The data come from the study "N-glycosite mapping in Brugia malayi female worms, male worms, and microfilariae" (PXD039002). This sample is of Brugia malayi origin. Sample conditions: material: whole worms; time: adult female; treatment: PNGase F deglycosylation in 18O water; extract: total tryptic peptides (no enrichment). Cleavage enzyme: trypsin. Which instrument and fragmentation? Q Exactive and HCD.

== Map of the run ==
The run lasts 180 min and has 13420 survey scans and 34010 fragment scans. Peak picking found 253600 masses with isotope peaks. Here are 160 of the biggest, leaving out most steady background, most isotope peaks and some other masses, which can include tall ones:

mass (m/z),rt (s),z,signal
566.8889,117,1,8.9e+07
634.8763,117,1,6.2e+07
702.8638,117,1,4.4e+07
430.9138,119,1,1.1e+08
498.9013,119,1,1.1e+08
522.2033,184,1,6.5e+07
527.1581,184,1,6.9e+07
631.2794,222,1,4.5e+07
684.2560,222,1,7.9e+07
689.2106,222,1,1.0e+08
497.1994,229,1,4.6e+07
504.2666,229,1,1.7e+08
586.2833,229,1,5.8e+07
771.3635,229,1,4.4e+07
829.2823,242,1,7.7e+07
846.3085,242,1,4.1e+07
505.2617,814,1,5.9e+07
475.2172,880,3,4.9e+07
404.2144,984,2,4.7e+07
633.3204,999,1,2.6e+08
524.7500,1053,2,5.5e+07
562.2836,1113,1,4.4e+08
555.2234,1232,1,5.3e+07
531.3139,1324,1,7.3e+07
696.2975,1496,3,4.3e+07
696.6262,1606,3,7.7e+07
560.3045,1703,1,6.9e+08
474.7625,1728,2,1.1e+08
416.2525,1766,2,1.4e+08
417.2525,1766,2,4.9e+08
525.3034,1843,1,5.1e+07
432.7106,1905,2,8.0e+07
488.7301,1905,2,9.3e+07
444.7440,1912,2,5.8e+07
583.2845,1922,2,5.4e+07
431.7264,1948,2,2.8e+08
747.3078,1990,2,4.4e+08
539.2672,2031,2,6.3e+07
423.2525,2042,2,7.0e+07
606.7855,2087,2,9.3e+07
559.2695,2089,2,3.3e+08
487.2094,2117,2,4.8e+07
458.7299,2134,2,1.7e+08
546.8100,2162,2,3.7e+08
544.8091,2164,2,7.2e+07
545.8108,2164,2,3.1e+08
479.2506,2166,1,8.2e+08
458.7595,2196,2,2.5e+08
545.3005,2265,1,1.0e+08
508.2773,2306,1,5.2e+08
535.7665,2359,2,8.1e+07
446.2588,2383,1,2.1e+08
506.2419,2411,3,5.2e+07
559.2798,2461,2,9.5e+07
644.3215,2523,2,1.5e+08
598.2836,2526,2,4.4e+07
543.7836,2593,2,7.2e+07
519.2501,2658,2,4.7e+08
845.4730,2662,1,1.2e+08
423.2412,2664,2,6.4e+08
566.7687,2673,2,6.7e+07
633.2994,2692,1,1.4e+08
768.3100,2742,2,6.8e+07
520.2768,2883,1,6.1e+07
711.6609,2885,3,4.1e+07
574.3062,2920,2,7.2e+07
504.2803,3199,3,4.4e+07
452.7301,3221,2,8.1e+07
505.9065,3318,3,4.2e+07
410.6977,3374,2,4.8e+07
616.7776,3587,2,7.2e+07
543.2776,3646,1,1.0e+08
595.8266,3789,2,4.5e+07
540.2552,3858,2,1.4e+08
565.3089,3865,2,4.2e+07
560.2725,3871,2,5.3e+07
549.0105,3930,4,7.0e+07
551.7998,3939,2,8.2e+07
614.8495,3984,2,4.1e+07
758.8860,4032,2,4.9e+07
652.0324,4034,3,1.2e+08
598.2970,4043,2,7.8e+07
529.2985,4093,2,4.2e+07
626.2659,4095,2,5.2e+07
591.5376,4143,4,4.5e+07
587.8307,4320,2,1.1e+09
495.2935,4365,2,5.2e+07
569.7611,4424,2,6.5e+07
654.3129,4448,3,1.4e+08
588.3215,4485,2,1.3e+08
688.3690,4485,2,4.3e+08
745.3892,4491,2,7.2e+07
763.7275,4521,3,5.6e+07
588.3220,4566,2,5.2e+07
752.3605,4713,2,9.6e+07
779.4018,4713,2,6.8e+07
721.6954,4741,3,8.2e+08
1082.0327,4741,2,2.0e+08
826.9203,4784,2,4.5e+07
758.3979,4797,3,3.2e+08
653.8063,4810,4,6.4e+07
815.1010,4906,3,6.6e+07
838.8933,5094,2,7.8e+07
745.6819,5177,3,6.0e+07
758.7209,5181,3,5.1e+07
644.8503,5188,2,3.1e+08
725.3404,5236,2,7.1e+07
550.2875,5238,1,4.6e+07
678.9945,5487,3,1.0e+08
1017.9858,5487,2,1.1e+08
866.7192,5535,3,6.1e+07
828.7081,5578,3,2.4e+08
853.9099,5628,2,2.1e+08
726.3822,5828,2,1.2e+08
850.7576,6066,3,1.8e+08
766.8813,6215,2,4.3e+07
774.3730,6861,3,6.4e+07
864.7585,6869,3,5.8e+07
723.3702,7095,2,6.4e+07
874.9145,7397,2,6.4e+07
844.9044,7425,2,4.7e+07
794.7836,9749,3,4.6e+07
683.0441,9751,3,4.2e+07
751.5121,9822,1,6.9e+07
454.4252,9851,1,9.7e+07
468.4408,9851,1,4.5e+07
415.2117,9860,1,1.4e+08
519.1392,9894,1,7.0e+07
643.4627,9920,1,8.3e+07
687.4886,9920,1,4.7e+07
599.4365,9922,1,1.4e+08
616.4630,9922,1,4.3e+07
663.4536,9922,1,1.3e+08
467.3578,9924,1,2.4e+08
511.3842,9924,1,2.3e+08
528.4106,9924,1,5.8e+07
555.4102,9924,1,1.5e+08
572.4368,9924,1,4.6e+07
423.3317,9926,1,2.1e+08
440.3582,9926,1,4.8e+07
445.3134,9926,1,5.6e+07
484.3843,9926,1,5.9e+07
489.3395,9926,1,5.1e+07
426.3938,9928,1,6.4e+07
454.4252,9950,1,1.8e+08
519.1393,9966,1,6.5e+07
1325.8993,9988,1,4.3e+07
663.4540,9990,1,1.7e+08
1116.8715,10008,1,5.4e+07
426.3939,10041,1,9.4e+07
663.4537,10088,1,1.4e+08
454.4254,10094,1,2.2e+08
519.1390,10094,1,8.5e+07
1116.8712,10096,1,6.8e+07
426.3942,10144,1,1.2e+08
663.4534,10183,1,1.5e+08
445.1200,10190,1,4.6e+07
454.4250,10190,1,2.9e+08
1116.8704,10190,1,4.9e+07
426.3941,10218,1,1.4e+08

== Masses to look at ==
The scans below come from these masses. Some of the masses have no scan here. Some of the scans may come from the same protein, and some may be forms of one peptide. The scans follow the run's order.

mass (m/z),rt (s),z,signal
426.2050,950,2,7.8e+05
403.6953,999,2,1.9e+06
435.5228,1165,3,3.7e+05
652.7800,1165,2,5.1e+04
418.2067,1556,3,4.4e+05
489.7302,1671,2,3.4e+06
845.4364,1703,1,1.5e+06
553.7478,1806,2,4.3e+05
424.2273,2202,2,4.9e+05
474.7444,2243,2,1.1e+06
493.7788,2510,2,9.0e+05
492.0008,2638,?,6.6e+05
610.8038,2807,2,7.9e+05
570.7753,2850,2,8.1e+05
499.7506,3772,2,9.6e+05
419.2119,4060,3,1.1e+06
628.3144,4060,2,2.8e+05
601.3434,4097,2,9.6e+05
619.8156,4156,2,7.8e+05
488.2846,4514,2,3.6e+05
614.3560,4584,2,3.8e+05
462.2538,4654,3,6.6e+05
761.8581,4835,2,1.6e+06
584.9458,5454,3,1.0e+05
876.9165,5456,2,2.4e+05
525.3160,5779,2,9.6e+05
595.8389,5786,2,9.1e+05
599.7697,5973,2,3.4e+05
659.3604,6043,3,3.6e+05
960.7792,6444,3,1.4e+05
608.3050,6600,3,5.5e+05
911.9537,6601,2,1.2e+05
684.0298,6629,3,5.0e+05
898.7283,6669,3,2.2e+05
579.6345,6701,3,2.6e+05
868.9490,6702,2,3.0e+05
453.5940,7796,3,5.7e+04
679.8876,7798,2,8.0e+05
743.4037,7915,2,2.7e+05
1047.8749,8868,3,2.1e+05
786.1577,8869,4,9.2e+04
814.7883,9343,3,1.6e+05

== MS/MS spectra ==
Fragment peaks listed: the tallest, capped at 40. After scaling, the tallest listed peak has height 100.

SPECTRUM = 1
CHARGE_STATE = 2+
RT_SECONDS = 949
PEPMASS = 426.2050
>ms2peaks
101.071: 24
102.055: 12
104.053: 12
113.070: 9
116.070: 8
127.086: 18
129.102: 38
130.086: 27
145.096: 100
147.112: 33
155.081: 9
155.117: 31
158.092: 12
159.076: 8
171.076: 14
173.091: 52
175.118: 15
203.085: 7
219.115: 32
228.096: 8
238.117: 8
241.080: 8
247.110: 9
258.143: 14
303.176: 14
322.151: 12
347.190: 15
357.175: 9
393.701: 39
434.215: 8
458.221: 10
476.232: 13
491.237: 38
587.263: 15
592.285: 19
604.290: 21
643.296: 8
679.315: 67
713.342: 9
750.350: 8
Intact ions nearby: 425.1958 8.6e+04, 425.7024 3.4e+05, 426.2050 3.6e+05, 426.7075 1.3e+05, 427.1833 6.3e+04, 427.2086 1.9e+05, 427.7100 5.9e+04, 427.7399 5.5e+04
Ranking:
  TASTGMAGR | 99%
Source protein: Small ribosomal subunit protein eS17 (Bma-rps-17, A0A1I9G0F4)
Fragment matches: {"y1": 175.118, "y3": 303.176, "y4": 434.215, "y5": 491.237, "y6": 592.285, "y7": 679.315, "y8": 750.350, "b2": 173.091, "y1-NH3": 158.092, "b2-H2O": 155.081, "a2": 145.096, "int. AS": 159.076, "int. MA": 203.085, "M immonium": 104.053}

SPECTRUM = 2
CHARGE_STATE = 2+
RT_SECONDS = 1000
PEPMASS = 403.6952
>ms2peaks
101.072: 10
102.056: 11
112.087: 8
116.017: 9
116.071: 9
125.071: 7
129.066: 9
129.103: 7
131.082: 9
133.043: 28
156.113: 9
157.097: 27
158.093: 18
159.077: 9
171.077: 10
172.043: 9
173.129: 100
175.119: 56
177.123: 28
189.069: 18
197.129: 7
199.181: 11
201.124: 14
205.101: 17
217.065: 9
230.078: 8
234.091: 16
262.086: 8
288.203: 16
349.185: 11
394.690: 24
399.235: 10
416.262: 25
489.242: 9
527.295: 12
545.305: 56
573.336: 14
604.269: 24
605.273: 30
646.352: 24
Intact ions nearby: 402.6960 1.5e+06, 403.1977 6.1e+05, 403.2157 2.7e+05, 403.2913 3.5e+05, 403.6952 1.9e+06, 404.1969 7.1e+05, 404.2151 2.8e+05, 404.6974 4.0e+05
Ranking:
  TAGEC(cam)IR | 30%
Source protein: TspO/MBR family protein (Bm2700, A0A4E9FX12), if the peptide is right
Fragment matches: {"y1": 175.119, "y2": 288.203, "y1-NH3": 158.093, "p-H2O++": 394.690, "E immonium": 102.056, "R-NH3 immonium": 112.087, "C(cam) immonium": 133.043}

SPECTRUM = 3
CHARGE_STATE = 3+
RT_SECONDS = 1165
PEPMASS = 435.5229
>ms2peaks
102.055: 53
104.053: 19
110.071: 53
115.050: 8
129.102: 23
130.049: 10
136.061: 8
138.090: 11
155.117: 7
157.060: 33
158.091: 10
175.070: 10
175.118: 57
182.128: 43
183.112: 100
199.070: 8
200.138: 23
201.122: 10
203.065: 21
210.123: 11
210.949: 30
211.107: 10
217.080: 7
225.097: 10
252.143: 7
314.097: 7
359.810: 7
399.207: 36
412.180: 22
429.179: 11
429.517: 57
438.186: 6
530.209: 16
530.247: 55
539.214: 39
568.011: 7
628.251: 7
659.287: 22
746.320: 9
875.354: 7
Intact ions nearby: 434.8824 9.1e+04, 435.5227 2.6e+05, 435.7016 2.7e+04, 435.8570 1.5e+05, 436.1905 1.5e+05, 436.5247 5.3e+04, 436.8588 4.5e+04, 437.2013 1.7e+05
Ranking:
  QVSDESEMSHR | 99%
Source protein: ADF-H domain-containing protein (Bma-unc-60, A0A0H5S2I1)
Fragment matches: {"y1": 175.118, "y3": 399.207, "y4": 530.247, "y5": 659.287, "y6": 746.320, "y7": 875.354, "y7++": 438.186, "y9++": 539.214, "y9+++": 359.810, "y1-NH3": 158.091, "y7-H2O++": 429.179, "y9-H2O++": 530.209, "b2-H2O": 210.123, "b2-NH3": 211.107, "b4-H2O": 412.180, "b6-H2O": 628.251, "a2": 200.138, "p-H2O+++": 429.517, "int. SD-CO": 175.070, "int. ES-H2O": 199.070, "int. SD": 203.065, "int. ES": 217.080, "int. SH": 225.097, "E immonium": 102.055, "M immonium": 104.053, "H immonium": 110.071}

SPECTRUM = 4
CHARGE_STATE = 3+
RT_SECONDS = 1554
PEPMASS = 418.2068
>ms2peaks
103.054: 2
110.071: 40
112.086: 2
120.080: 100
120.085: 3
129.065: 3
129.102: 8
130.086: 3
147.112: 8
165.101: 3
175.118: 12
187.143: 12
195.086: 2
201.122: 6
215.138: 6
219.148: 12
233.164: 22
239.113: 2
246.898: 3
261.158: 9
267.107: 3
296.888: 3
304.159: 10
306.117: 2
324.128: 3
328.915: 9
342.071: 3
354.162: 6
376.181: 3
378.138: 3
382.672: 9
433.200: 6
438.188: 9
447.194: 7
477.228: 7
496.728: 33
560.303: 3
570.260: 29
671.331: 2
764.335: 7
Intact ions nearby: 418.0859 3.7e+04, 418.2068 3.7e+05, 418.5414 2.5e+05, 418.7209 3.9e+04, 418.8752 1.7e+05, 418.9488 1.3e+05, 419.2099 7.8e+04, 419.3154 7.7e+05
Ranking:
  LFVEGHHEER | 99%
Source protein: Bm6045, isoform b (Bm6591, A0A1P6C8F6)
Fragment matches: {"y1": 175.118, "y2": 304.159, "y3": 433.200, "y4": 570.260, "y5++": 354.162, "y6": 764.335, "y6++": 382.672, "y7++": 447.194, "y8++": 496.728, "b2": 261.158, "y7-H2O++": 438.188, "a2": 233.164, "int. GH": 195.086, "int. HE-CO": 239.113, "int. HE": 267.107, "int. EGH-H2O": 306.117, "int. EGH": 324.128, "H immonium": 110.071, "R-NH3 immonium": 112.086, "F immonium": 120.080}

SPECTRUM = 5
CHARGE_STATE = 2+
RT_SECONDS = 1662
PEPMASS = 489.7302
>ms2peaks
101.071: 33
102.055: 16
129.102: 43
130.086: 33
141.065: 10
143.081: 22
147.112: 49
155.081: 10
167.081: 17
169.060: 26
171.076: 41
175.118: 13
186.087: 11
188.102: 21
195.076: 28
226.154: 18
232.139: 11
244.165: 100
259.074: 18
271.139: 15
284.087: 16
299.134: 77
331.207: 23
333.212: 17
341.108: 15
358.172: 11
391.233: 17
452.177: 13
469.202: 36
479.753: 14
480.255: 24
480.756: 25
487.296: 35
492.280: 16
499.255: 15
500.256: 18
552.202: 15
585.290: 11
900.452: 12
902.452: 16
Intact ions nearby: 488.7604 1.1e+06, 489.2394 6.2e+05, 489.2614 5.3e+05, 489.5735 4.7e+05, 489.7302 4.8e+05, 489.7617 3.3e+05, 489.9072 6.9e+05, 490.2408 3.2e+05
Ranking:
  EGDGQTFPK | 99%
Source protein: peptidylprolyl isomerase (Bm13740, A0A4E9FIY6)
Fragment matches: {"y1": 147.112, "y2": 244.165, "y3": 391.233, "y4": 492.280, "y1-H2O": 129.102, "y1-NH3": 130.086, "y2-H2O": 226.154, "b2-H2O": 169.060, "b3-H2O": 284.087, "b4-H2O": 341.108, "a1": 102.055, "Q immonium": 101.071}

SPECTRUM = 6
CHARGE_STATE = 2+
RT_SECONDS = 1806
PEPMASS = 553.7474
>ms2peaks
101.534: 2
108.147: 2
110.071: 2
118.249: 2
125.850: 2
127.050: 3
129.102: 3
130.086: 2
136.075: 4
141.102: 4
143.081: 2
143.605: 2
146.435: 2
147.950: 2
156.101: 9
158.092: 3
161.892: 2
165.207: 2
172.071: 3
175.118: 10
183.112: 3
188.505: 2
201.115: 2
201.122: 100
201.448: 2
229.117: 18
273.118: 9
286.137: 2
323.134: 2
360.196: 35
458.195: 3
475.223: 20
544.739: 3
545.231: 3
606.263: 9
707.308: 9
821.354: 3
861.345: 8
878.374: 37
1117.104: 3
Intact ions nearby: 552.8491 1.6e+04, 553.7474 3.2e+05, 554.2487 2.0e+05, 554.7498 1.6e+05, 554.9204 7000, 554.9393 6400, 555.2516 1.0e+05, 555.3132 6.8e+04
Ranking:
  DIGNTMN(deam)GQR | 99%
Source protein: 18 kDa Sin3-associated polypeptide (Bm2247, A0A0J9XV36)
Fragment matches: {"y1": 175.118, "y3": 360.196, "y4": 475.223, "y5": 606.263, "y6": 707.308, "y7": 821.354, "y8": 878.374, "b2": 229.117, "b3": 286.137, "y1-NH3": 158.092, "y4-NH3": 458.195, "y8-NH3": 861.345, "a2": 201.122, "p-H2O++": 544.739, "p-NH3++": 545.231, "int. GN": 172.071, "int. GNT": 273.118}

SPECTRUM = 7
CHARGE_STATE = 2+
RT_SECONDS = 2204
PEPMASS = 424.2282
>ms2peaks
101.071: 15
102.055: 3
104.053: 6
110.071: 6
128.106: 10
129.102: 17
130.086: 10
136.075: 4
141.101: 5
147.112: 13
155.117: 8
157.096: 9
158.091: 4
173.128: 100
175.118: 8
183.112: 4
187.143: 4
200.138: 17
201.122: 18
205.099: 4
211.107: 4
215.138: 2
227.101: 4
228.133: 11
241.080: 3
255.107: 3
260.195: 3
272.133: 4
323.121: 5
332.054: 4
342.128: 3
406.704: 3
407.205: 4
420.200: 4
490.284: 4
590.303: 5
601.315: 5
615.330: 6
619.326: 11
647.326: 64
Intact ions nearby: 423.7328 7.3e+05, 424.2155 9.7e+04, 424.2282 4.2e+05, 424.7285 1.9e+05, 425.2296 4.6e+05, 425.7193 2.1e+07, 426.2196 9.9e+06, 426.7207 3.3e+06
Ranking:
  TVGGLMNR | 55%
Source protein: Bm6045, isoform b (Bm6591, A0A1P6C8F6), if the peptide is right
Fragment matches: {"y1": 175.118, "y3": 420.200, "y5": 590.303, "y6": 647.326, "b2": 201.122, "y1-NH3": 158.091, "y2-NH3": 272.133, "b2-H2O": 183.112, "a2": 173.128, "int. VG-CO": 129.102, "int. VG": 157.096, "int. GGL": 228.133, "M immonium": 104.053}

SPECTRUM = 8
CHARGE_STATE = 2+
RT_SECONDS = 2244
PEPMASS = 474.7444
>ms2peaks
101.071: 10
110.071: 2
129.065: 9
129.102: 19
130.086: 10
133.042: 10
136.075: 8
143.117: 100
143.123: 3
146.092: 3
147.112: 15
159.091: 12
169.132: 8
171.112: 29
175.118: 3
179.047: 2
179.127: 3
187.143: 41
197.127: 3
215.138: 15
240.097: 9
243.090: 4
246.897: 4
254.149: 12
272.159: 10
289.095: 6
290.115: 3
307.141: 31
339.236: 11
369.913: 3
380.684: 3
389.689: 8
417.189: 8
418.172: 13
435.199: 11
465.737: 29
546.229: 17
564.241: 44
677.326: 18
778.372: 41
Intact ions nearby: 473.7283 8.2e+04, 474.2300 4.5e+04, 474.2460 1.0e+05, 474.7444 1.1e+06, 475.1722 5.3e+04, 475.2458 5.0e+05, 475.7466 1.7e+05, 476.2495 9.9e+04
Ranking:
  GLTLEQC(cam)K | 99%
Source protein: Bm3018 (Bm3018, A0A0H5SH68)
Fragment matches: {"y1": 147.112, "y2": 307.141, "y3": 435.199, "y4": 564.241, "y5": 677.326, "y6": 778.372, "y6++": 389.689, "b2": 171.112, "b3": 272.159, "y1-H2O": 129.102, "y1-NH3": 130.086, "y2-NH3": 290.115, "y3-H2O": 417.189, "y3-NH3": 418.172, "y4-H2O": 546.229, "y6-H2O++": 380.684, "b3-H2O": 254.149, "a2": 143.117, "p-H2O++": 465.737, "int. LT-CO": 187.143, "int. LT-H2O": 197.127, "int. LT": 215.138, "int. QC(cam)": 289.095, "Q immonium": 101.071, "C(cam) immonium": 133.042}

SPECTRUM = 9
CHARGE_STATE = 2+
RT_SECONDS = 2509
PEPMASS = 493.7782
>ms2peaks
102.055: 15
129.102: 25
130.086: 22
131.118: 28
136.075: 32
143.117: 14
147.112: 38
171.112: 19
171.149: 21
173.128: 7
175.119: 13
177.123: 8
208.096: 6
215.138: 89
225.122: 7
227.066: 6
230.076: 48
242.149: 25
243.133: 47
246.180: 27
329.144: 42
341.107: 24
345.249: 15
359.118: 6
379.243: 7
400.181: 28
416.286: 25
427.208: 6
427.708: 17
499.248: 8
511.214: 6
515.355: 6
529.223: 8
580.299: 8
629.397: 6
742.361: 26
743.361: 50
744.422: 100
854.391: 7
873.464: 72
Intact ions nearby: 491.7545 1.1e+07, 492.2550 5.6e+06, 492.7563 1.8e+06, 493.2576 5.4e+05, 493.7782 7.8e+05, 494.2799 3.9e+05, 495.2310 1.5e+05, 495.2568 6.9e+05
Ranking:
  IEDNVAVVK | 99%
Source protein: Trifunctional enzyme subunit alpha, mitochondrial (Bm2467, A0A0H5S3R4)
Fragment matches: {"y1": 147.112, "y2": 246.180, "y3": 345.249, "y4": 416.286, "y5": 515.355, "y6": 629.397, "y7": 744.422, "y8": 873.464, "b2": 243.133, "y1-H2O": 129.102, "y1-NH3": 130.086, "b2-H2O": 225.122, "a2": 215.138, "int. VA-CO": 143.117, "int. VA": 171.112, "int. DN": 230.076, "int. DNV": 329.144, "int. EDN-H2O": 341.107, "int. EDN": 359.118, "int. DNVA": 400.181, "E immonium": 102.055}

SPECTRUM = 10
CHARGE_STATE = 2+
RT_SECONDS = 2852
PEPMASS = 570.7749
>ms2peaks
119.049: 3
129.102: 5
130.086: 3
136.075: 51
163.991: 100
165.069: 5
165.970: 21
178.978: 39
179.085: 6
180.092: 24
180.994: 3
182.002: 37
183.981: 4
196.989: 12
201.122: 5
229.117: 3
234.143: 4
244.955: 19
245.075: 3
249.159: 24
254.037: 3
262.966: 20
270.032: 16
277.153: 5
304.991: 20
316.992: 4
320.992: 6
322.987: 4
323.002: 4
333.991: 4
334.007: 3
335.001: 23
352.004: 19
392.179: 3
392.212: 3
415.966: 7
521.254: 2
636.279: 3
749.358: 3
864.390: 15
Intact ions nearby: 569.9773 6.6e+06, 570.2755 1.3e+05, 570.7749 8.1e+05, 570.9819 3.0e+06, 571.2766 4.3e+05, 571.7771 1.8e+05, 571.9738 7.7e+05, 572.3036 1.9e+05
Ranking:
  YLDIDEGTSK | 99%
Source protein: Bm9740 (Bm9740, A0A0I9N961)
Fragment matches: {"y2": 234.143, "y4": 392.212, "y5": 521.254, "y6": 636.279, "y7": 749.358, "y8": 864.390, "b2": 277.153, "b3": 392.179, "y1-H2O": 129.102, "y1-NH3": 130.086, "a2": 249.159, "Y immonium": 136.075}

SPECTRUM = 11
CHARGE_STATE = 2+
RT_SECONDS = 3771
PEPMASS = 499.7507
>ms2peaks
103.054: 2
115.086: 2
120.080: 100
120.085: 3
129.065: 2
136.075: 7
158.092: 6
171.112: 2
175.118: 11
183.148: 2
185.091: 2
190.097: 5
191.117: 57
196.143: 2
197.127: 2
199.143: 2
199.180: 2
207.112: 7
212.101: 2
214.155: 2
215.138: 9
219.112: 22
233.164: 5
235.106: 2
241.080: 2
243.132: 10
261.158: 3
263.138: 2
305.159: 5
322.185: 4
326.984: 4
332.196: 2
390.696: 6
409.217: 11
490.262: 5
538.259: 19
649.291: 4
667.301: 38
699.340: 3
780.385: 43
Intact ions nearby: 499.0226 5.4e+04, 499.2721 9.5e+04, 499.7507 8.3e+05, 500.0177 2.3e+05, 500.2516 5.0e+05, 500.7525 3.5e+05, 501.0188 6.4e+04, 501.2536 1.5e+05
Ranking:
  AFLEESFR | 99%
Source protein: Bm9740 (Bm9740, A0A0I9N961)
Fragment matches: {"y1": 175.118, "y2": 322.185, "y3": 409.217, "y4": 538.259, "y5": 667.301, "y6": 780.385, "y6++": 390.696, "b2": 219.112, "b3": 332.196, "y1-NH3": 158.092, "y2-NH3": 305.159, "y5-H2O": 649.291, "a2": 191.117, "int. SF-CO": 207.112, "int. LE-CO": 215.138, "int. FL-CO": 233.164, "int. SF": 235.106, "int. LE": 243.132, "int. FL": 261.158, "F immonium": 120.080}

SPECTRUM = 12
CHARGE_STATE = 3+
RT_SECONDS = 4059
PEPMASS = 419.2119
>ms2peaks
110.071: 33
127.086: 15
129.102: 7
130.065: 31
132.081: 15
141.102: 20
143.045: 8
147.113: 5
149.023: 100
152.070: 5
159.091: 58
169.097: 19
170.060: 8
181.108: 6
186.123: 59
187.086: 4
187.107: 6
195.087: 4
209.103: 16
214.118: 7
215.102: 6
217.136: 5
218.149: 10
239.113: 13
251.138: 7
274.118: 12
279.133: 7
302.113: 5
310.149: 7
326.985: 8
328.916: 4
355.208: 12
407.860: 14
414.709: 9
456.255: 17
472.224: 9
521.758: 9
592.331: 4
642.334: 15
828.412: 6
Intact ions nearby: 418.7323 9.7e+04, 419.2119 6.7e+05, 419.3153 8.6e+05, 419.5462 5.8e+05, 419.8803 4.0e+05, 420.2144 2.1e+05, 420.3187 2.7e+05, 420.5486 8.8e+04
Ranking:
  NVVDWWTHAK | 99%
Source protein: TspO/MBR family protein (Bm2700, A0A4E9FX12)
Fragment matches: {"y1": 147.113, "y2": 218.149, "y3": 355.208, "y4": 456.255, "y5": 642.334, "y6": 828.412, "y6++": 414.709, "y7++": 472.224, "y8++": 521.758, "b2": 214.118, "y1-H2O": 129.102, "a2": 186.123, "int. HA-CO": 181.108, "int. VD-CO": 187.107, "int. HA": 209.103, "int. VD": 215.102, "int. TH": 239.113, "int. DW-CO": 274.118, "int. DW": 302.113, "int. THA": 310.149, "H immonium": 110.071, "W immonium": 159.091}

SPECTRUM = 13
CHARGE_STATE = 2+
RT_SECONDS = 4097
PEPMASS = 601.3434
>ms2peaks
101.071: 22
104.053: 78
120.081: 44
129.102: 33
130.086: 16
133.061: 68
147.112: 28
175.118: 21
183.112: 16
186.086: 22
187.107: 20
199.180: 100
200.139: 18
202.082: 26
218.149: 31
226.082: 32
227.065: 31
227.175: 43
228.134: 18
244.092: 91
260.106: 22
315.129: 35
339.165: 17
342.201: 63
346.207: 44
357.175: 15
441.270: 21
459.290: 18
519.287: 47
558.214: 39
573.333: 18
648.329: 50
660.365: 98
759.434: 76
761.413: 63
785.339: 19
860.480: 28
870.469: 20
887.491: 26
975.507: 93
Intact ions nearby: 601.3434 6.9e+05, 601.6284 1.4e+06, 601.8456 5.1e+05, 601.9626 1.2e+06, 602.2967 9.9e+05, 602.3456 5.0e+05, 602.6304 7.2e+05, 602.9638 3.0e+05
Ranking:
  ILDVIESGVTR | 99%
Source protein: Trifunctional enzyme subunit alpha, mitochondrial (Bm2467, A0A0H5S3R4)
Fragment matches: {"y1": 175.118, "y5": 519.287, "y6": 648.329, "y7": 761.413, "y8": 860.480, "y9": 975.507, "b2": 227.175, "b3": 342.201, "b4": 441.270, "a2": 199.180}
Probably co-isolated: DQANELNMQVSNLGAAK (3+), giving y1 147.112, y2 218.149, b2 244.092, b3 315.129, y4 346.207, y5 459.290, b5 558.214, y6 573.333, y7 660.365, y8 759.434, b7 785.339, y9 887.491

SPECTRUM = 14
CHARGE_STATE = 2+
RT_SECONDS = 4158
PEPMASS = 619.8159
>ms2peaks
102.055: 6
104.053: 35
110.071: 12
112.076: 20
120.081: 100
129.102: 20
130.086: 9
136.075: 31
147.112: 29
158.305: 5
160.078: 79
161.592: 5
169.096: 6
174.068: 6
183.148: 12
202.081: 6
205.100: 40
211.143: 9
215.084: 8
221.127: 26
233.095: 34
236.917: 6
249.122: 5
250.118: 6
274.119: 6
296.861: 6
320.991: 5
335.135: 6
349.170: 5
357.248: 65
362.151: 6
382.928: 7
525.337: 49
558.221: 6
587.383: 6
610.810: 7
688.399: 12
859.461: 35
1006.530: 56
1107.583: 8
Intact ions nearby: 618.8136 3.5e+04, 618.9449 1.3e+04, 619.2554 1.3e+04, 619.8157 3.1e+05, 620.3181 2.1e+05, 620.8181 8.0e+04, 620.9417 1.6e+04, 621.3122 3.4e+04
Ranking:
  MTFGNYPAPLK | 99%
Source protein: Trifunctional enzyme subunit alpha, mitochondrial (Bm2467, A0A0H5S3R4)
Fragment matches: {"y1": 147.112, "y3": 357.248, "y5": 525.337, "y6": 688.399, "y8": 859.461, "y9": 1006.530, "y10": 1107.583, "b2": 233.095, "y1-H2O": 129.102, "y1-NH3": 130.086, "b2-H2O": 215.084, "b3-H2O": 362.151, "a2": 205.100, "p-H2O++": 610.810, "int. PA": 169.096, "int. PL-CO": 183.148, "int. PL": 211.143, "int. TF-CO": 221.127, "int. TF": 249.122, "int. GNY": 335.135, "M immonium": 104.053, "F immonium": 120.081, "Y immonium": 136.075}

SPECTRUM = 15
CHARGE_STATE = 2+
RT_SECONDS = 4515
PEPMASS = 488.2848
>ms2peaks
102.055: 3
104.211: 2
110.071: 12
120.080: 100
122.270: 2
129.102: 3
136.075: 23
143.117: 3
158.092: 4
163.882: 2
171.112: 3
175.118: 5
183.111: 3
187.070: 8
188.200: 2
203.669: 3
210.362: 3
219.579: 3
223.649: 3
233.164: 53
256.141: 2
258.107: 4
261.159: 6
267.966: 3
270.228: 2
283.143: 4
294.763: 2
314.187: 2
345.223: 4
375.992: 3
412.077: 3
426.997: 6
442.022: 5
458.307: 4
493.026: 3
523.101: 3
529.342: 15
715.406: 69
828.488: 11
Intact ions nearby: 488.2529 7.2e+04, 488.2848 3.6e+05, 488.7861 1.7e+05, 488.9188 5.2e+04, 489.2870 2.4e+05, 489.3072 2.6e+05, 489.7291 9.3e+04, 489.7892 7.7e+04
Ranking:
  FLGEALGLR | 99%
Source protein: Trifunctional enzyme subunit alpha, mitochondrial (Bm2467, A0A0H5S3R4)
Fragment matches: {"y1": 175.118, "y3": 345.223, "y4": 458.307, "y5": 529.342, "y7": 715.406, "y8": 828.488, "b2": 261.159, "y1-NH3": 158.092, "a2": 233.164, "int. LG-CO": 143.117, "int. LG": 171.112, "int. GE": 187.070, "int. GEA": 258.107, "E immonium": 102.055, "F immonium": 120.080}

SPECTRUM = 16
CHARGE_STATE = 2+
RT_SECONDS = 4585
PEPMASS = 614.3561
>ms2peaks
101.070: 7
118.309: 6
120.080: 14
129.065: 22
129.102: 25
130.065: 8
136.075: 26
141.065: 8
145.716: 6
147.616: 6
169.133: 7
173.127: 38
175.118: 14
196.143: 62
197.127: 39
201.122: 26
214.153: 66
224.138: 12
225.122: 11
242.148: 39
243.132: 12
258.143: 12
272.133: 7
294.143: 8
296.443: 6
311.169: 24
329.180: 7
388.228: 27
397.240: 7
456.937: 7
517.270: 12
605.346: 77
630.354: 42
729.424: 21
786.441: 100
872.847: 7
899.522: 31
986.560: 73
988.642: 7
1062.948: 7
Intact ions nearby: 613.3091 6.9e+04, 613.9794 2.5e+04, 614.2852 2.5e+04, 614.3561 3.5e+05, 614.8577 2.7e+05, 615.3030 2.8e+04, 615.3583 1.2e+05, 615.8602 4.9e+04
Ranking:
  QLSIGVLEVNR | 99%
Source protein: Trifunctional enzyme subunit alpha, mitochondrial (Bm2467, A0A0H5S3R4)
Fragment matches: {"y1": 175.118, "y3": 388.228, "y4": 517.270, "y5": 630.354, "y6": 729.424, "y7": 786.441, "y8": 899.522, "y9": 986.560, "b2": 242.148, "b3": 329.180, "y2-NH3": 272.133, "b2-H2O": 224.138, "b2-NH3": 225.122, "b3-H2O": 311.169, "a1": 101.070, "a2": 214.153, "p-H2O++": 605.346, "int. LS-CO": 173.127, "int. LS": 201.122, "int. LE": 243.132, "int. SIG": 258.143}

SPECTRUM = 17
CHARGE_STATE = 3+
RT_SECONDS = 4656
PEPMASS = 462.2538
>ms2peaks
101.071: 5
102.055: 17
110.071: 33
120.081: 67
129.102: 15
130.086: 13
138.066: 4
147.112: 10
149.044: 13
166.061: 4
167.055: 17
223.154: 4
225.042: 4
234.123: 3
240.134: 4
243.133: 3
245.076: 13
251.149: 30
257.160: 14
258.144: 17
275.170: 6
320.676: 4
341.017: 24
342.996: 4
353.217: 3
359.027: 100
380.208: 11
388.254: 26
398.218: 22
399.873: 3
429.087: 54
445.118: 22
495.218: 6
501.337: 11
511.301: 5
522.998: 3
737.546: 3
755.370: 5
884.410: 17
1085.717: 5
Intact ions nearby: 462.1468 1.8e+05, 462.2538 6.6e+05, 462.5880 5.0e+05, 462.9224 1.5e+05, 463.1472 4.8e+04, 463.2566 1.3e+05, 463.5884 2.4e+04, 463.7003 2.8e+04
Ranking:
  FLHLEDELLQK | 99%
Source protein: Bm11049, isoform b (Bm11049, A0A0H5SBP8)
Fragment matches: {"y1": 147.112, "y2": 275.170, "y3": 388.254, "y4": 501.337, "b3": 398.218, "b4": 511.301, "b5++": 320.676, "b6": 755.370, "b7": 884.410, "y1-H2O": 129.102, "y1-NH3": 130.086, "y2-H2O": 257.160, "y2-NH3": 258.144, "b3-H2O": 380.208, "int. HLED": 495.218, "Q immonium": 101.071, "E immonium": 102.055, "H immonium": 110.071, "F immonium": 120.081}

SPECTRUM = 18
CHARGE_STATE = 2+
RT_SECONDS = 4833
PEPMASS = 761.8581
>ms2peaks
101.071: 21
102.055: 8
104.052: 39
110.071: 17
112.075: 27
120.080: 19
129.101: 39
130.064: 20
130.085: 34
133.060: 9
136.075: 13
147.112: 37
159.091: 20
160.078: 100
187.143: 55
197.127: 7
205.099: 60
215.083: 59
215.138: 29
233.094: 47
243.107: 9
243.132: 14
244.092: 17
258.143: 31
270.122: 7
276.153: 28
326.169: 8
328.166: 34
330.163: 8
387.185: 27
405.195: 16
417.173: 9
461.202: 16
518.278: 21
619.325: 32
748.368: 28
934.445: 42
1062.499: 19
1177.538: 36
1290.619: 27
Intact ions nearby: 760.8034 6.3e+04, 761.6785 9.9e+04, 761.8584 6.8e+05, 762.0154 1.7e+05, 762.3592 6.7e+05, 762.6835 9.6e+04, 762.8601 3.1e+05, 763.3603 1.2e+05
Ranking:
  MTLDQWETLEEK | 99%
Source protein: Bm3018 (Bm3018, A0A0H5SH68)
Fragment matches: {"y1": 147.112, "y2": 276.153, "y3": 405.195, "y4": 518.278, "y5": 619.325, "y6": 748.368, "y7": 934.445, "y8": 1062.499, "y9": 1177.538, "y10": 1290.619, "b2": 233.094, "b4": 461.202, "y1-H2O": 129.101, "y1-NH3": 130.085, "y2-H2O": 258.143, "y3-H2O": 387.185, "b2-H2O": 215.083, "b3-H2O": 328.166, "a2": 205.099, "int. TL-CO": 187.143, "int. TL-H2O": 197.127, "int. TL": 215.138, "int. LE": 243.132, "int. DQ": 244.092, "int. TLD": 330.163, "int. WET": 417.173, "Q immonium": 101.071, "E immonium": 102.055, "M immonium": 104.052, "W immonium": 159.091}

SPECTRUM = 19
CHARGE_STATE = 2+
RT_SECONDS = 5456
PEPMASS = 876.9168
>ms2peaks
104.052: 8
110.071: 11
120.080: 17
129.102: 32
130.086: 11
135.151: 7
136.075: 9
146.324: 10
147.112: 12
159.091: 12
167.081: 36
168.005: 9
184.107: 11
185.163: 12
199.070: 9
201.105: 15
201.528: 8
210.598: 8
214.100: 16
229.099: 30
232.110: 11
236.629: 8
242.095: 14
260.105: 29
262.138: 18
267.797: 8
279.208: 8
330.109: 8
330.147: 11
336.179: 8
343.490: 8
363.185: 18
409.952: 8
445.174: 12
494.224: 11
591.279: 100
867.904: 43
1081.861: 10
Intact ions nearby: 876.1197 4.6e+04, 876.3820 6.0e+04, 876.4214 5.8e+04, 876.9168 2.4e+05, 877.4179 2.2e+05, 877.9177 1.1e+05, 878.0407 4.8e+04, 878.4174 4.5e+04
Ranking:
  QMIESMELSIPMTDK | 90%
Source protein: Small ribosomal subunit protein eS17 (Bma-rps-17, A0A1I9G0F4)
Fragment matches: {"y1": 147.112, "y2": 262.138, "y3": 363.185, "y4": 494.224, "y5": 591.279, "b2": 260.105, "y1-H2O": 129.102, "y1-NH3": 130.086, "b2-H2O": 242.095, "a2": 232.110, "p-H2O++": 867.904, "int. PM-CO": 201.105, "int. PM": 229.099, "int. PMT": 330.147, "int. PMTD": 445.174, "M immonium": 104.052}

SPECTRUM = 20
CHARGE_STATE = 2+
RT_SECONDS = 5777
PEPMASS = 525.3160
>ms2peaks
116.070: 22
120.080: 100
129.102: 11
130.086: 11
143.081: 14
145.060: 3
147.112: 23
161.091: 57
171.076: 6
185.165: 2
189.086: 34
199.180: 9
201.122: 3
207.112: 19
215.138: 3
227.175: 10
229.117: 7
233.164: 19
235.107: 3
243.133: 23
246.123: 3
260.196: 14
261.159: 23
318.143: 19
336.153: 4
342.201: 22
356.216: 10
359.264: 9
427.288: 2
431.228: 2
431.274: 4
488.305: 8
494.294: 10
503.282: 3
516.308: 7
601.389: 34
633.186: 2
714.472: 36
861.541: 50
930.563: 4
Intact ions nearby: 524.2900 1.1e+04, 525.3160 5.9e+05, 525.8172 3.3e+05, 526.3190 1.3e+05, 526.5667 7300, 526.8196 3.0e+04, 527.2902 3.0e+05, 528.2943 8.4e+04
Ranking:
  TSFILDILK | 75%
Fragment matches: {"y1": 147.112, "y2": 260.196, "y4": 488.305, "y5": 601.389, "y6": 714.472, "y7": 861.541, "y7++": 431.274, "b2": 189.086, "b3": 336.153, "y1-H2O": 129.102, "y1-NH3": 130.086, "y8-H2O": 930.563, "b2-H2O": 171.076, "b3-H2O": 318.143, "b4-H2O": 431.228, "a2": 161.091, "p-H2O++": 516.308, "int. IL-CO": 199.180, "int. LD-CO": 201.122, "int. SF-CO": 207.112, "int. IL": 227.175, "int. LD": 229.117, "int. FI-CO": 233.164, "int. SF": 235.107, "int. FI": 261.159, "int. ILD": 342.201, "F immonium": 120.080}

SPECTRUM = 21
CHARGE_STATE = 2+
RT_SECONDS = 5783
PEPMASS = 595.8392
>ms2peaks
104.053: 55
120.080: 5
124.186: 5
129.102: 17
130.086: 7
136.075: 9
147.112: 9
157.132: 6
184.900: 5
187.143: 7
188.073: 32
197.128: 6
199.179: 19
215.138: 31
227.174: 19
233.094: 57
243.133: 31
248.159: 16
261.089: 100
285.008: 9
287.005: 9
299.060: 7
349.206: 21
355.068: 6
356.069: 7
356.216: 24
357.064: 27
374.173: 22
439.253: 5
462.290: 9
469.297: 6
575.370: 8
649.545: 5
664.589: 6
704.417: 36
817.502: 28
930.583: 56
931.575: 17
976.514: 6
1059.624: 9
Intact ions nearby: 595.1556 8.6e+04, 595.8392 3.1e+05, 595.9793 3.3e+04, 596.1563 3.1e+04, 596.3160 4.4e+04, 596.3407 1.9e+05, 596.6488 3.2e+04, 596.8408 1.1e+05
Ranking:
  MELLEIITTK | 99%
Source protein: Trifunctional enzyme subunit alpha, mitochondrial (Bm2467, A0A0H5S3R4)
Fragment matches: {"y1": 147.112, "y2": 248.159, "y3": 349.206, "y4": 462.290, "y5": 575.370, "y6": 704.417, "y7": 817.502, "y8": 930.583, "y9": 1059.624, "b2": 261.089, "b3": 374.173, "y1-H2O": 129.102, "y1-NH3": 130.086, "a2": 233.094, "int. IT-CO": 187.143, "int. IT-H2O": 197.128, "int. LL-CO": 199.179, "int. IT": 215.138, "int. LL": 227.174, "int. EL": 243.133, "int. ELL": 356.216, "int. LLEI": 469.297, "M immonium": 104.053}

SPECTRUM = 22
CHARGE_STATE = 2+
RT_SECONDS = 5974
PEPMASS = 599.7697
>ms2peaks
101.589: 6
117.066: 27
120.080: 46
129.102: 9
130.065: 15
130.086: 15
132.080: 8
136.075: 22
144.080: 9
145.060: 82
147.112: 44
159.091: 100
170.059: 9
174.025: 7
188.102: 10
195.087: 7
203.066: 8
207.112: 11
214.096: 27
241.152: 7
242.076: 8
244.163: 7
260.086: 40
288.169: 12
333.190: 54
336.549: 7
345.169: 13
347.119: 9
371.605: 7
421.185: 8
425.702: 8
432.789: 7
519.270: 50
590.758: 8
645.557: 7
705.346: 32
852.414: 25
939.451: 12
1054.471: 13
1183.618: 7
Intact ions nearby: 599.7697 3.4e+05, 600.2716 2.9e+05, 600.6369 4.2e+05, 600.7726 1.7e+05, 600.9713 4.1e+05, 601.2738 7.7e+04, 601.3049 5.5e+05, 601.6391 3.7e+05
Ranking:
  SGDSFWWWK | 99%
Source protein: Transporter, putative (Bm5143, A0A4E9FE89)
Fragment matches: {"y1": 147.112, "y2": 333.190, "y3": 519.270, "y4": 705.346, "y5": 852.414, "y6": 939.451, "y7": 1054.471, "b2": 145.060, "b3": 260.086, "b4": 347.119, "y1-H2O": 129.102, "y1-NH3": 130.086, "b3-H2O": 242.076, "a2": 117.066, "p-H2O++": 590.758, "int. DS": 203.066, "int. SFW": 421.185, "F immonium": 120.080, "W immonium": 159.091}

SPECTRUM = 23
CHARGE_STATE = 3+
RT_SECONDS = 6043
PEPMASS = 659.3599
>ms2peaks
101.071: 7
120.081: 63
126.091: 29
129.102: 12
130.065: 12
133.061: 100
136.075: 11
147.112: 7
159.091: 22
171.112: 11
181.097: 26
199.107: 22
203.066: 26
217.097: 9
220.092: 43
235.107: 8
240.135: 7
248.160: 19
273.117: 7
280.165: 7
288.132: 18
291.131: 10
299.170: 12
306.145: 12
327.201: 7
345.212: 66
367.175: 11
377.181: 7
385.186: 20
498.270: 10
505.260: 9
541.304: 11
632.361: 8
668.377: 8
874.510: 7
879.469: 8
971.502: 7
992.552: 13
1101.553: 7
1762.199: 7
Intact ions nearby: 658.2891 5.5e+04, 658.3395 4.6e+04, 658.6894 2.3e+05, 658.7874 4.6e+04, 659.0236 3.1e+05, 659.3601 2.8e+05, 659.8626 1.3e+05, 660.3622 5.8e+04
Ranking: unassigned

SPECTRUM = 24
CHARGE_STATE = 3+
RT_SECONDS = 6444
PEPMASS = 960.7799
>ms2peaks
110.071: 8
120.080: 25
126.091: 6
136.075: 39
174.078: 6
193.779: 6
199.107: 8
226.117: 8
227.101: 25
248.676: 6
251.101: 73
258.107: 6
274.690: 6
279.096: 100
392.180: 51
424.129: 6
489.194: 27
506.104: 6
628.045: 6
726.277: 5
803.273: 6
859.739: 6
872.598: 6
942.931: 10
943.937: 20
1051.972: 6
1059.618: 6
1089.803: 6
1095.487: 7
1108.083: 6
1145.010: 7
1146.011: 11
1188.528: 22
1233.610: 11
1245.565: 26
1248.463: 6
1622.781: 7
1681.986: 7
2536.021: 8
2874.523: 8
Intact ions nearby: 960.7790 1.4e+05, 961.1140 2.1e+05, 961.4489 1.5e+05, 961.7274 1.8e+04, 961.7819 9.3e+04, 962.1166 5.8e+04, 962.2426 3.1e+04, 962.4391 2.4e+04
Ranking:
  DYLLSTSSEPEFDYPQVFYDHVTK | 90%
Source protein: Guanine nucleotide-binding protein G(s) subunit alpha (bma-gsa-1, A0A0J9Y4U6)
Fragment matches: {"y10": 1233.610, "y15++": 942.931, "y19++": 1145.010, "y20++": 1188.528, "b2": 279.096, "b3": 392.180, "a2": 251.101, "int. EP-CO": 199.107, "int. PQ": 226.117, "int. EP": 227.101, "int. PEFD": 489.194, "H immonium": 110.071, "F immonium": 120.080, "Y immonium": 136.075}

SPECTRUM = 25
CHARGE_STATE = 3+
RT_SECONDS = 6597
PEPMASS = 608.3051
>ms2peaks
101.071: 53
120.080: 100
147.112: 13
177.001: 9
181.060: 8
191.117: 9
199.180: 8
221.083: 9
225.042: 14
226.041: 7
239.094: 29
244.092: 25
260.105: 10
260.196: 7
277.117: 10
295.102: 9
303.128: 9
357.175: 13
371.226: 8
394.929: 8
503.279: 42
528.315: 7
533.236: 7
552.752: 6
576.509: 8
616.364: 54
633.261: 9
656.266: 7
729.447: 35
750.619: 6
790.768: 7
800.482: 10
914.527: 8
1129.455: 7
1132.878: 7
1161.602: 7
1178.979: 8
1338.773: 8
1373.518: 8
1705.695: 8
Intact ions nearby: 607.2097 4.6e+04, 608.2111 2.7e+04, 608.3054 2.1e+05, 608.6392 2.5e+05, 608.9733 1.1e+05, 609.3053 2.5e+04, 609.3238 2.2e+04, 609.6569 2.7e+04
Ranking:
  SSQMQAFENALLDQIK | 99%
Source protein: Bm9740 (Bm9740, A0A0I9N961)
Fragment matches: {"y1": 147.112, "y2": 260.196, "y4": 503.279, "y5": 616.364, "y6": 729.447, "y7": 800.482, "y8": 914.527, "b3": 303.128, "b6": 633.261, "y3-NH3": 371.226, "int. EN": 244.092, "int. QM": 260.105, "int. FE": 277.117, "int. LDQ": 357.175, "Q immonium": 101.071, "F immonium": 120.080}

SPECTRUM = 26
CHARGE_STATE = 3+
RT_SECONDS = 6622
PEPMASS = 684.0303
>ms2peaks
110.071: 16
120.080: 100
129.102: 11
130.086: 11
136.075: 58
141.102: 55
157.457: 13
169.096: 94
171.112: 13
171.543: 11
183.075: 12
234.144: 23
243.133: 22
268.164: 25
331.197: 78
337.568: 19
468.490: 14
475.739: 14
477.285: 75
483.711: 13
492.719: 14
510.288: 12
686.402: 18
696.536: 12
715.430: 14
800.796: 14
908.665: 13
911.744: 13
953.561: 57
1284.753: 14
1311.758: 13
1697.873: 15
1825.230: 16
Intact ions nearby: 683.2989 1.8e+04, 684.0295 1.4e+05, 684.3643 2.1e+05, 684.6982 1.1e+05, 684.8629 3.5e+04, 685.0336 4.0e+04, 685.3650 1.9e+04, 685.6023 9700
Ranking:
  FAVDEYTASIPAVLEIPSK | 60%
Source protein: V-type proton ATPase subunit F (bma-vha-9, A0A1I9G267), if the peptide is right
Fragment matches: {"y2": 234.144, "y3": 331.197, "y6": 686.402, "y9": 953.561, "y9++": 477.285, "y1-H2O": 129.102, "y1-NH3": 130.086, "int. PA-CO": 141.102, "int. PA": 169.096, "int. AV": 171.112, "int. LE": 243.133, "int. PAV": 268.164, "int. PAVLE": 510.288, "F immonium": 120.080, "Y immonium": 136.075}

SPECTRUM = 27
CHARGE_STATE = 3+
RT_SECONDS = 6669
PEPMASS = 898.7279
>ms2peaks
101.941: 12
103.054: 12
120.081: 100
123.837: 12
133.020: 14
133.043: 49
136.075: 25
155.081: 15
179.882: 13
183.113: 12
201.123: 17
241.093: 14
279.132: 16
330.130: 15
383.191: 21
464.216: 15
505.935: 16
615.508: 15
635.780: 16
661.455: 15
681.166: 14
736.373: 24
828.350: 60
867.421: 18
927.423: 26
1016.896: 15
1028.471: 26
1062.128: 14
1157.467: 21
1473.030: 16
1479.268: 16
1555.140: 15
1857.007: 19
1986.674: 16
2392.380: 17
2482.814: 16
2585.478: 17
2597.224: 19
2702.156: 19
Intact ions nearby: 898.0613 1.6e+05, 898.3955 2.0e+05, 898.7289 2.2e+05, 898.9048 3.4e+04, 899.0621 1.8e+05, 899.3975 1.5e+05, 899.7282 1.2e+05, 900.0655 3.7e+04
Ranking:
  VPGIDDC(cam)AVDDLSC(cam)FYEANTQFR selected as M+2 | 60%
Source protein: NADH dehydrogenase [ubiquinone] 1 beta subcomplex subunit 10 (Bm4587, A0A0H5S1U2), if the peptide is right
Fragment matches: {"y6": 736.373, "y8": 1028.471, "b8": 828.350, "b9": 927.423, "b11": 1157.467, "int. VDD": 330.130, "int. PGID": 383.191, "F immonium": 120.081, "C(cam) immonium": 133.043, "Y immonium": 136.075}

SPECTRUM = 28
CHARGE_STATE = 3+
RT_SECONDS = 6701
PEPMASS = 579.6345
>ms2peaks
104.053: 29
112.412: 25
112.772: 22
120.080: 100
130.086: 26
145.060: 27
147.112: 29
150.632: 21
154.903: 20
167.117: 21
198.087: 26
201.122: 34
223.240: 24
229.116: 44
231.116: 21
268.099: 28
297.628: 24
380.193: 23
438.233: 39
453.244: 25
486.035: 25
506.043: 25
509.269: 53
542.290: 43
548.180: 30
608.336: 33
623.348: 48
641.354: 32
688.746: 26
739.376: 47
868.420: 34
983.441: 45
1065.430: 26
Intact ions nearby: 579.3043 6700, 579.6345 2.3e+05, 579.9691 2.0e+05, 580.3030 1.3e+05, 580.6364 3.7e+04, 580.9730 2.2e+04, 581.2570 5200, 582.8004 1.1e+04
Ranking:
  VGGGSIAVLDEMVASGFK | 99%
Source protein: Trifunctional enzyme subunit alpha, mitochondrial (Bm2467, A0A0H5S3R4)
Fragment matches: {"y1": 147.112, "y4": 438.233, "y5": 509.269, "y6": 608.336, "y7": 739.376, "y8": 868.420, "y9": 983.441, "b7": 542.290, "b8": 641.354, "y1-NH3": 130.086, "b6-H2O": 453.244, "b8-H2O": 623.348, "int. GS": 145.060, "int. SI": 201.122, "int. LD": 229.116, "int. MV": 231.116, "M immonium": 104.053, "F immonium": 120.080}

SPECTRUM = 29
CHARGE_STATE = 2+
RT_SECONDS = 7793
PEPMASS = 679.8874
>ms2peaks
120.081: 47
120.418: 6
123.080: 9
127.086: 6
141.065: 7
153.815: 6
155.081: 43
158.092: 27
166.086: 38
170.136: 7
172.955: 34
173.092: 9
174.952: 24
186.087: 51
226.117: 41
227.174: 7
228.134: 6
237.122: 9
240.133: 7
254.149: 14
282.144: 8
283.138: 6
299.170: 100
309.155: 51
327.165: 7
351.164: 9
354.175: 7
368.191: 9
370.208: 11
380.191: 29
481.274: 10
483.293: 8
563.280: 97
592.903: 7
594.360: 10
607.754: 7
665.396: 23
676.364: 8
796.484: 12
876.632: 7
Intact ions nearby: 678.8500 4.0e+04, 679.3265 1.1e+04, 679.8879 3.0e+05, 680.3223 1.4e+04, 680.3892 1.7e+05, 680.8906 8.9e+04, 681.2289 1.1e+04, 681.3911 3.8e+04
Ranking:
  NAILASLIPGATAF | 99%
Source protein: TspO/MBR family protein (Bm2700, A0A4E9FX12)
Fragment matches: {"y1": 166.086, "y2": 237.122, "y6": 563.280, "y7": 676.364, "b2": 186.087, "b3": 299.170, "b5": 483.293, "b8": 796.484, "b3-NH3": 282.144, "b7-H2O": 665.396, "a2": 158.092, "int. PG-CO": 127.086, "int. PG": 155.081, "int. AT": 173.092, "int. PGA": 226.117, "int. IL": 227.174, "int. PGAT": 327.165, "F immonium": 120.081}

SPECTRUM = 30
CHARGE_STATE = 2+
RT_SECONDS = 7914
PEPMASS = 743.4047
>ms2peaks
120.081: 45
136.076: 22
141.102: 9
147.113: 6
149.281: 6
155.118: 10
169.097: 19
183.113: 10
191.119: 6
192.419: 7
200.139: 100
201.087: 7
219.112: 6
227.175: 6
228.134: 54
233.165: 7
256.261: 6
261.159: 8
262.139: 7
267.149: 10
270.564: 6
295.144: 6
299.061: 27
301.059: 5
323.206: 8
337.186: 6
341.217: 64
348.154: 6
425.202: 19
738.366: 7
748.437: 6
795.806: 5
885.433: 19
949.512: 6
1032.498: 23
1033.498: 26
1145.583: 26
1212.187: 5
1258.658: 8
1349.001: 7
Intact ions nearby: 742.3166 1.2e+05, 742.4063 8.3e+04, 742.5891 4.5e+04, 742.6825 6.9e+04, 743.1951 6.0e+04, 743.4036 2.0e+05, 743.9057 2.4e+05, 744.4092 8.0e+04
Ranking:
  NLLLFFAEIYDK | 99%
Source protein: Bm9740 (Bm9740, A0A0I9N961)
Fragment matches: {"y1": 147.113, "y2": 262.139, "y3": 425.202, "y6": 738.366, "y7": 885.433, "y8": 1032.498, "y9": 1145.583, "y10": 1258.658, "b2": 228.134, "b3": 341.217, "b6": 748.437, "b3-H2O": 323.206, "a2": 200.139, "int. FA-CO": 191.119, "int. AE": 201.087, "int. FA": 219.112, "int. LL": 227.175, "int. LF-CO": 233.165, "int. LF": 261.159, "int. FF-CO": 267.149, "int. FF": 295.144, "int. FAE": 348.154, "F immonium": 120.081, "Y immonium": 136.076, "y8 M+1": 1033.498}

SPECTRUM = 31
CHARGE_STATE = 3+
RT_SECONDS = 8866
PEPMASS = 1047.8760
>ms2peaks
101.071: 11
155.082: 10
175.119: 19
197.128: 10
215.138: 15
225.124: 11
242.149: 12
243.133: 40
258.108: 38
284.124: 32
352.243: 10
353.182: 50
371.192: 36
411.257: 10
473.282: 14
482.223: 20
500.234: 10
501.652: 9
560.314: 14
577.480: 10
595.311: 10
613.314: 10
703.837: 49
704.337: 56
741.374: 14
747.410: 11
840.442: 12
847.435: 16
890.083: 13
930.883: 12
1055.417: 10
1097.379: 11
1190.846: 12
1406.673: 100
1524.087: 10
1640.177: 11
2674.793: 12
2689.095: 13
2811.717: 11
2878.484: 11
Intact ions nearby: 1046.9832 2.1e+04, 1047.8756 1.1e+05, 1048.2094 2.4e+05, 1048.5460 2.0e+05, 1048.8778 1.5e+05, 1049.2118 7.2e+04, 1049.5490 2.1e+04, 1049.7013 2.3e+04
Ranking:
  ELQEIQVGLEQLILEPGEFETWSNAIR | 90%
Source protein: Bm9740 (Bm9740, A0A0I9N961)
Fragment matches: {"y1": 175.119, "y4": 473.282, "y5": 560.314, "y7": 847.435, "y12": 1406.673, "y12++": 703.837, "b2": 243.133, "b3": 371.192, "b4": 500.234, "b5": 613.314, "b6": 741.374, "b7": 840.442, "b2-H2O": 225.124, "b3-H2O": 353.182, "b4-H2O": 482.223, "b5-H2O": 595.311, "a2": 215.138, "int. PG": 155.082, "int. LQ": 242.149, "int. QE": 258.108, "int. EPG": 284.124, "Q immonium": 101.071, "y12++ M+1": 704.337}

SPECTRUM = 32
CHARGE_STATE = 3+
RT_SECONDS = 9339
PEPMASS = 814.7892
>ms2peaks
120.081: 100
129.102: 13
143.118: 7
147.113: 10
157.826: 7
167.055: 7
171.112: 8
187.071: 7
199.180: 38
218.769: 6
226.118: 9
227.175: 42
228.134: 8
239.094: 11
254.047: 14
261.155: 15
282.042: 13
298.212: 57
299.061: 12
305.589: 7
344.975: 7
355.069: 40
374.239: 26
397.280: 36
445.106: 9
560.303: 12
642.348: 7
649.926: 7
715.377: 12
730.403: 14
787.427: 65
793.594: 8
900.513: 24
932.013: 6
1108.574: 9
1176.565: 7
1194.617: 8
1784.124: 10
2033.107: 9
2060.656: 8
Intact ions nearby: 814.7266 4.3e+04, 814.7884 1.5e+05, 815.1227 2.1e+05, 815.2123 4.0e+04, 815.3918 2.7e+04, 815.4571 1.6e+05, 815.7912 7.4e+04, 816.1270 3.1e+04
Ranking:
  IIAVIGDEDTVVGFLLGGIGELNK | 90%
Source protein: V-type proton ATPase subunit F (bma-vha-9, A0A1I9G267)
Fragment matches: {"y1": 147.113, "y2": 261.155, "y3": 374.239, "y5": 560.303, "y7": 730.403, "y8": 787.427, "y9": 900.513, "b2": 227.175, "b3": 298.212, "b4": 397.280, "y1-H2O": 129.102, "a2": 199.180, "int. AV-CO": 143.118, "int. AV": 171.112, "int. GE": 187.071, "int. LN": 228.134, "F immonium": 120.081}

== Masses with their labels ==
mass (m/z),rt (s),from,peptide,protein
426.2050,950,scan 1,TASTGMAGR,Bma-rps-17
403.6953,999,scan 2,TAGEC(cam)IR (only a guess),"TspO/MBR family protein (A0A4E9FX12), if the peptide is right"
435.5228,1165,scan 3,QVSDESEMSHR,Bma-unc-60
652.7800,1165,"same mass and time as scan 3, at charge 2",QVSDESEMSHR,Bma-unc-60
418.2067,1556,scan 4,LFVEGHHEER,"Bm6045, isoform b (A0A1P6C8F6)"
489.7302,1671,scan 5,EGDGQTFPK,peptidylprolyl isomerase (A0A4E9FIY6)
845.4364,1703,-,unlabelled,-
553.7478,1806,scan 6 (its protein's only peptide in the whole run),DIGNTMN(deam)GQR,18 kDa Sin3-associated polypeptide (A0A0J9XV36) (rests on one peptide)
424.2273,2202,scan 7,TVGGLMNR (uncertain),"Bm6045, isoform b (A0A1P6C8F6), if the peptide is right"
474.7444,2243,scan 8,GLTLEQC(cam)K,Bm3018 (A0A0H5SH68)
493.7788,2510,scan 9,IEDNVAVVK,"Trifunctional enzyme subunit alpha, mitochondrial (A0A0H5S3R4)"
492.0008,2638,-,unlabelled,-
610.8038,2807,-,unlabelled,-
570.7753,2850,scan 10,YLDIDEGTSK,Bm9740 (A0A0I9N961)
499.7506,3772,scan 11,AFLEESFR,Bm9740 (A0A0I9N961)
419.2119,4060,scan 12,NVVDWWTHAK,TspO/MBR family protein (A0A4E9FX12)
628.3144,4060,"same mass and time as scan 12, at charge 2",NVVDWWTHAK,TspO/MBR family protein (A0A4E9FX12)
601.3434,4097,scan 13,ILDVIESGVTR,"Trifunctional enzyme subunit alpha, mitochondrial (A0A0H5S3R4)"
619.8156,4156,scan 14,MTFGNYPAPLK,"Trifunctional enzyme subunit alpha, mitochondrial (A0A0H5S3R4)"
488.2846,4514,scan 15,FLGEALGLR,"Trifunctional enzyme subunit alpha, mitochondrial (A0A0H5S3R4)"
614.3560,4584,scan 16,QLSIGVLEVNR,"Trifunctional enzyme subunit alpha, mitochondrial (A0A0H5S3R4)"
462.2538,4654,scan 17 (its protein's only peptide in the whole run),FLHLEDELLQK,"Bm11049, isoform b (A0A0H5SBP8) (rests on one peptide)"
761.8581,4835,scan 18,MTLDQWETLEEK,Bm3018 (A0A0H5SH68)
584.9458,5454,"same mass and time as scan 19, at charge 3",QMIESMELSIPMTDK,Bma-rps-17
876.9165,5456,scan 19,QMIESMELSIPMTDK,Bma-rps-17
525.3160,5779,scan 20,TSFILDILK (uncertain),-
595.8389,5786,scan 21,MELLEIITTK,"Trifunctional enzyme subunit alpha, mitochondrial (A0A0H5S3R4)"
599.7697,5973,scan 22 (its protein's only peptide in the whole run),SGDSFWWWK,"Transporter, putative (A0A4E9FE89) (rests on one peptide)"
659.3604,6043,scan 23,unlabelled,-
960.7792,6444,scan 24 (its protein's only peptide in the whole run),DYLLSTSSEPEFDYPQVFYDHVTK,bma-gsa-1 (rests on one peptide)
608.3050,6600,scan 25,SSQMQAFENALLDQIK,Bm9740 (A0A0I9N961)
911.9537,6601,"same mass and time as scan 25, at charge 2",SSQMQAFENALLDQIK,Bm9740 (A0A0I9N961)
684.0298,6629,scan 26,FAVDEYTASIPAVLEIPSK (uncertain),"bma-vha-9, if the peptide is right"
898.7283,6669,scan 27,VPGIDDC(cam)AVDDLSC(cam)FYEANTQFR selected as M+2 (uncertain),"NADH dehydrogenase [ubiquinone] 1 beta subcomplex subunit 10 (A0A0H5S1U2), if the peptide is right"
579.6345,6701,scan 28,VGGGSIAVLDEMVASGFK,"Trifunctional enzyme subunit alpha, mitochondrial (A0A0H5S3R4)"
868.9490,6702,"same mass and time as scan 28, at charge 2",VGGGSIAVLDEMVASGFK,"Trifunctional enzyme subunit alpha, mitochondrial (A0A0H5S3R4)"
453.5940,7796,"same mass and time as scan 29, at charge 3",NAILASLIPGATAF,TspO/MBR family protein (A0A4E9FX12)
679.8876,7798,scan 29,NAILASLIPGATAF,TspO/MBR family protein (A0A4E9FX12)
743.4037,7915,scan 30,NLLLFFAEIYDK,Bm9740 (A0A0I9N961)
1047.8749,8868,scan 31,ELQEIQVGLEQLILEPGEFETWSNAIR,Bm9740 (A0A0I9N961)
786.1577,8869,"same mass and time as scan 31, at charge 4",ELQEIQVGLEQLILEPGEFETWSNAIR,Bm9740 (A0A0I9N961)
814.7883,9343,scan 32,IIAVIGDEDTVVGFLLGGIGELNK,bma-vha-9

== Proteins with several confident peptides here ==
- Scans 1 and 19: 2 peptides of Small ribosomal subunit protein eS17 (Bma-rps-17, A0A1I9G0F4). These scans cover residues 109-132 of its 133 residues.
- Scans 8 and 18: 2 peptides of Bm3018 (Bm3018, A0A0H5SH68). These scans cover residues 23-30 and 100-111 of its 196 residues.
- Scans 9, 13, 14, 15, 16, 21 and 28: 7 peptides of Trifunctional enzyme subunit alpha, mitochondrial (Bm2467, A0A0H5S3R4). These scans cover residues 65-73, 249-259, 293-314, 505-514 and 601-627 of its 768 residues.
- Scans 10, 11, 25, 30 and 31: 5 peptides of Bm9740 (Bm9740, A0A0I9N961). These scans cover residues 191-217, 294-305, 311-326, 352-361 and 447-454 of its 531 residues.
- Scans 12 and 29: 2 peptides of TspO/MBR family protein (Bm2700, A0A4E9FX12). These scans cover residues 17-30 and 41-50 of its 171 residues. Scan 2 may belong here too.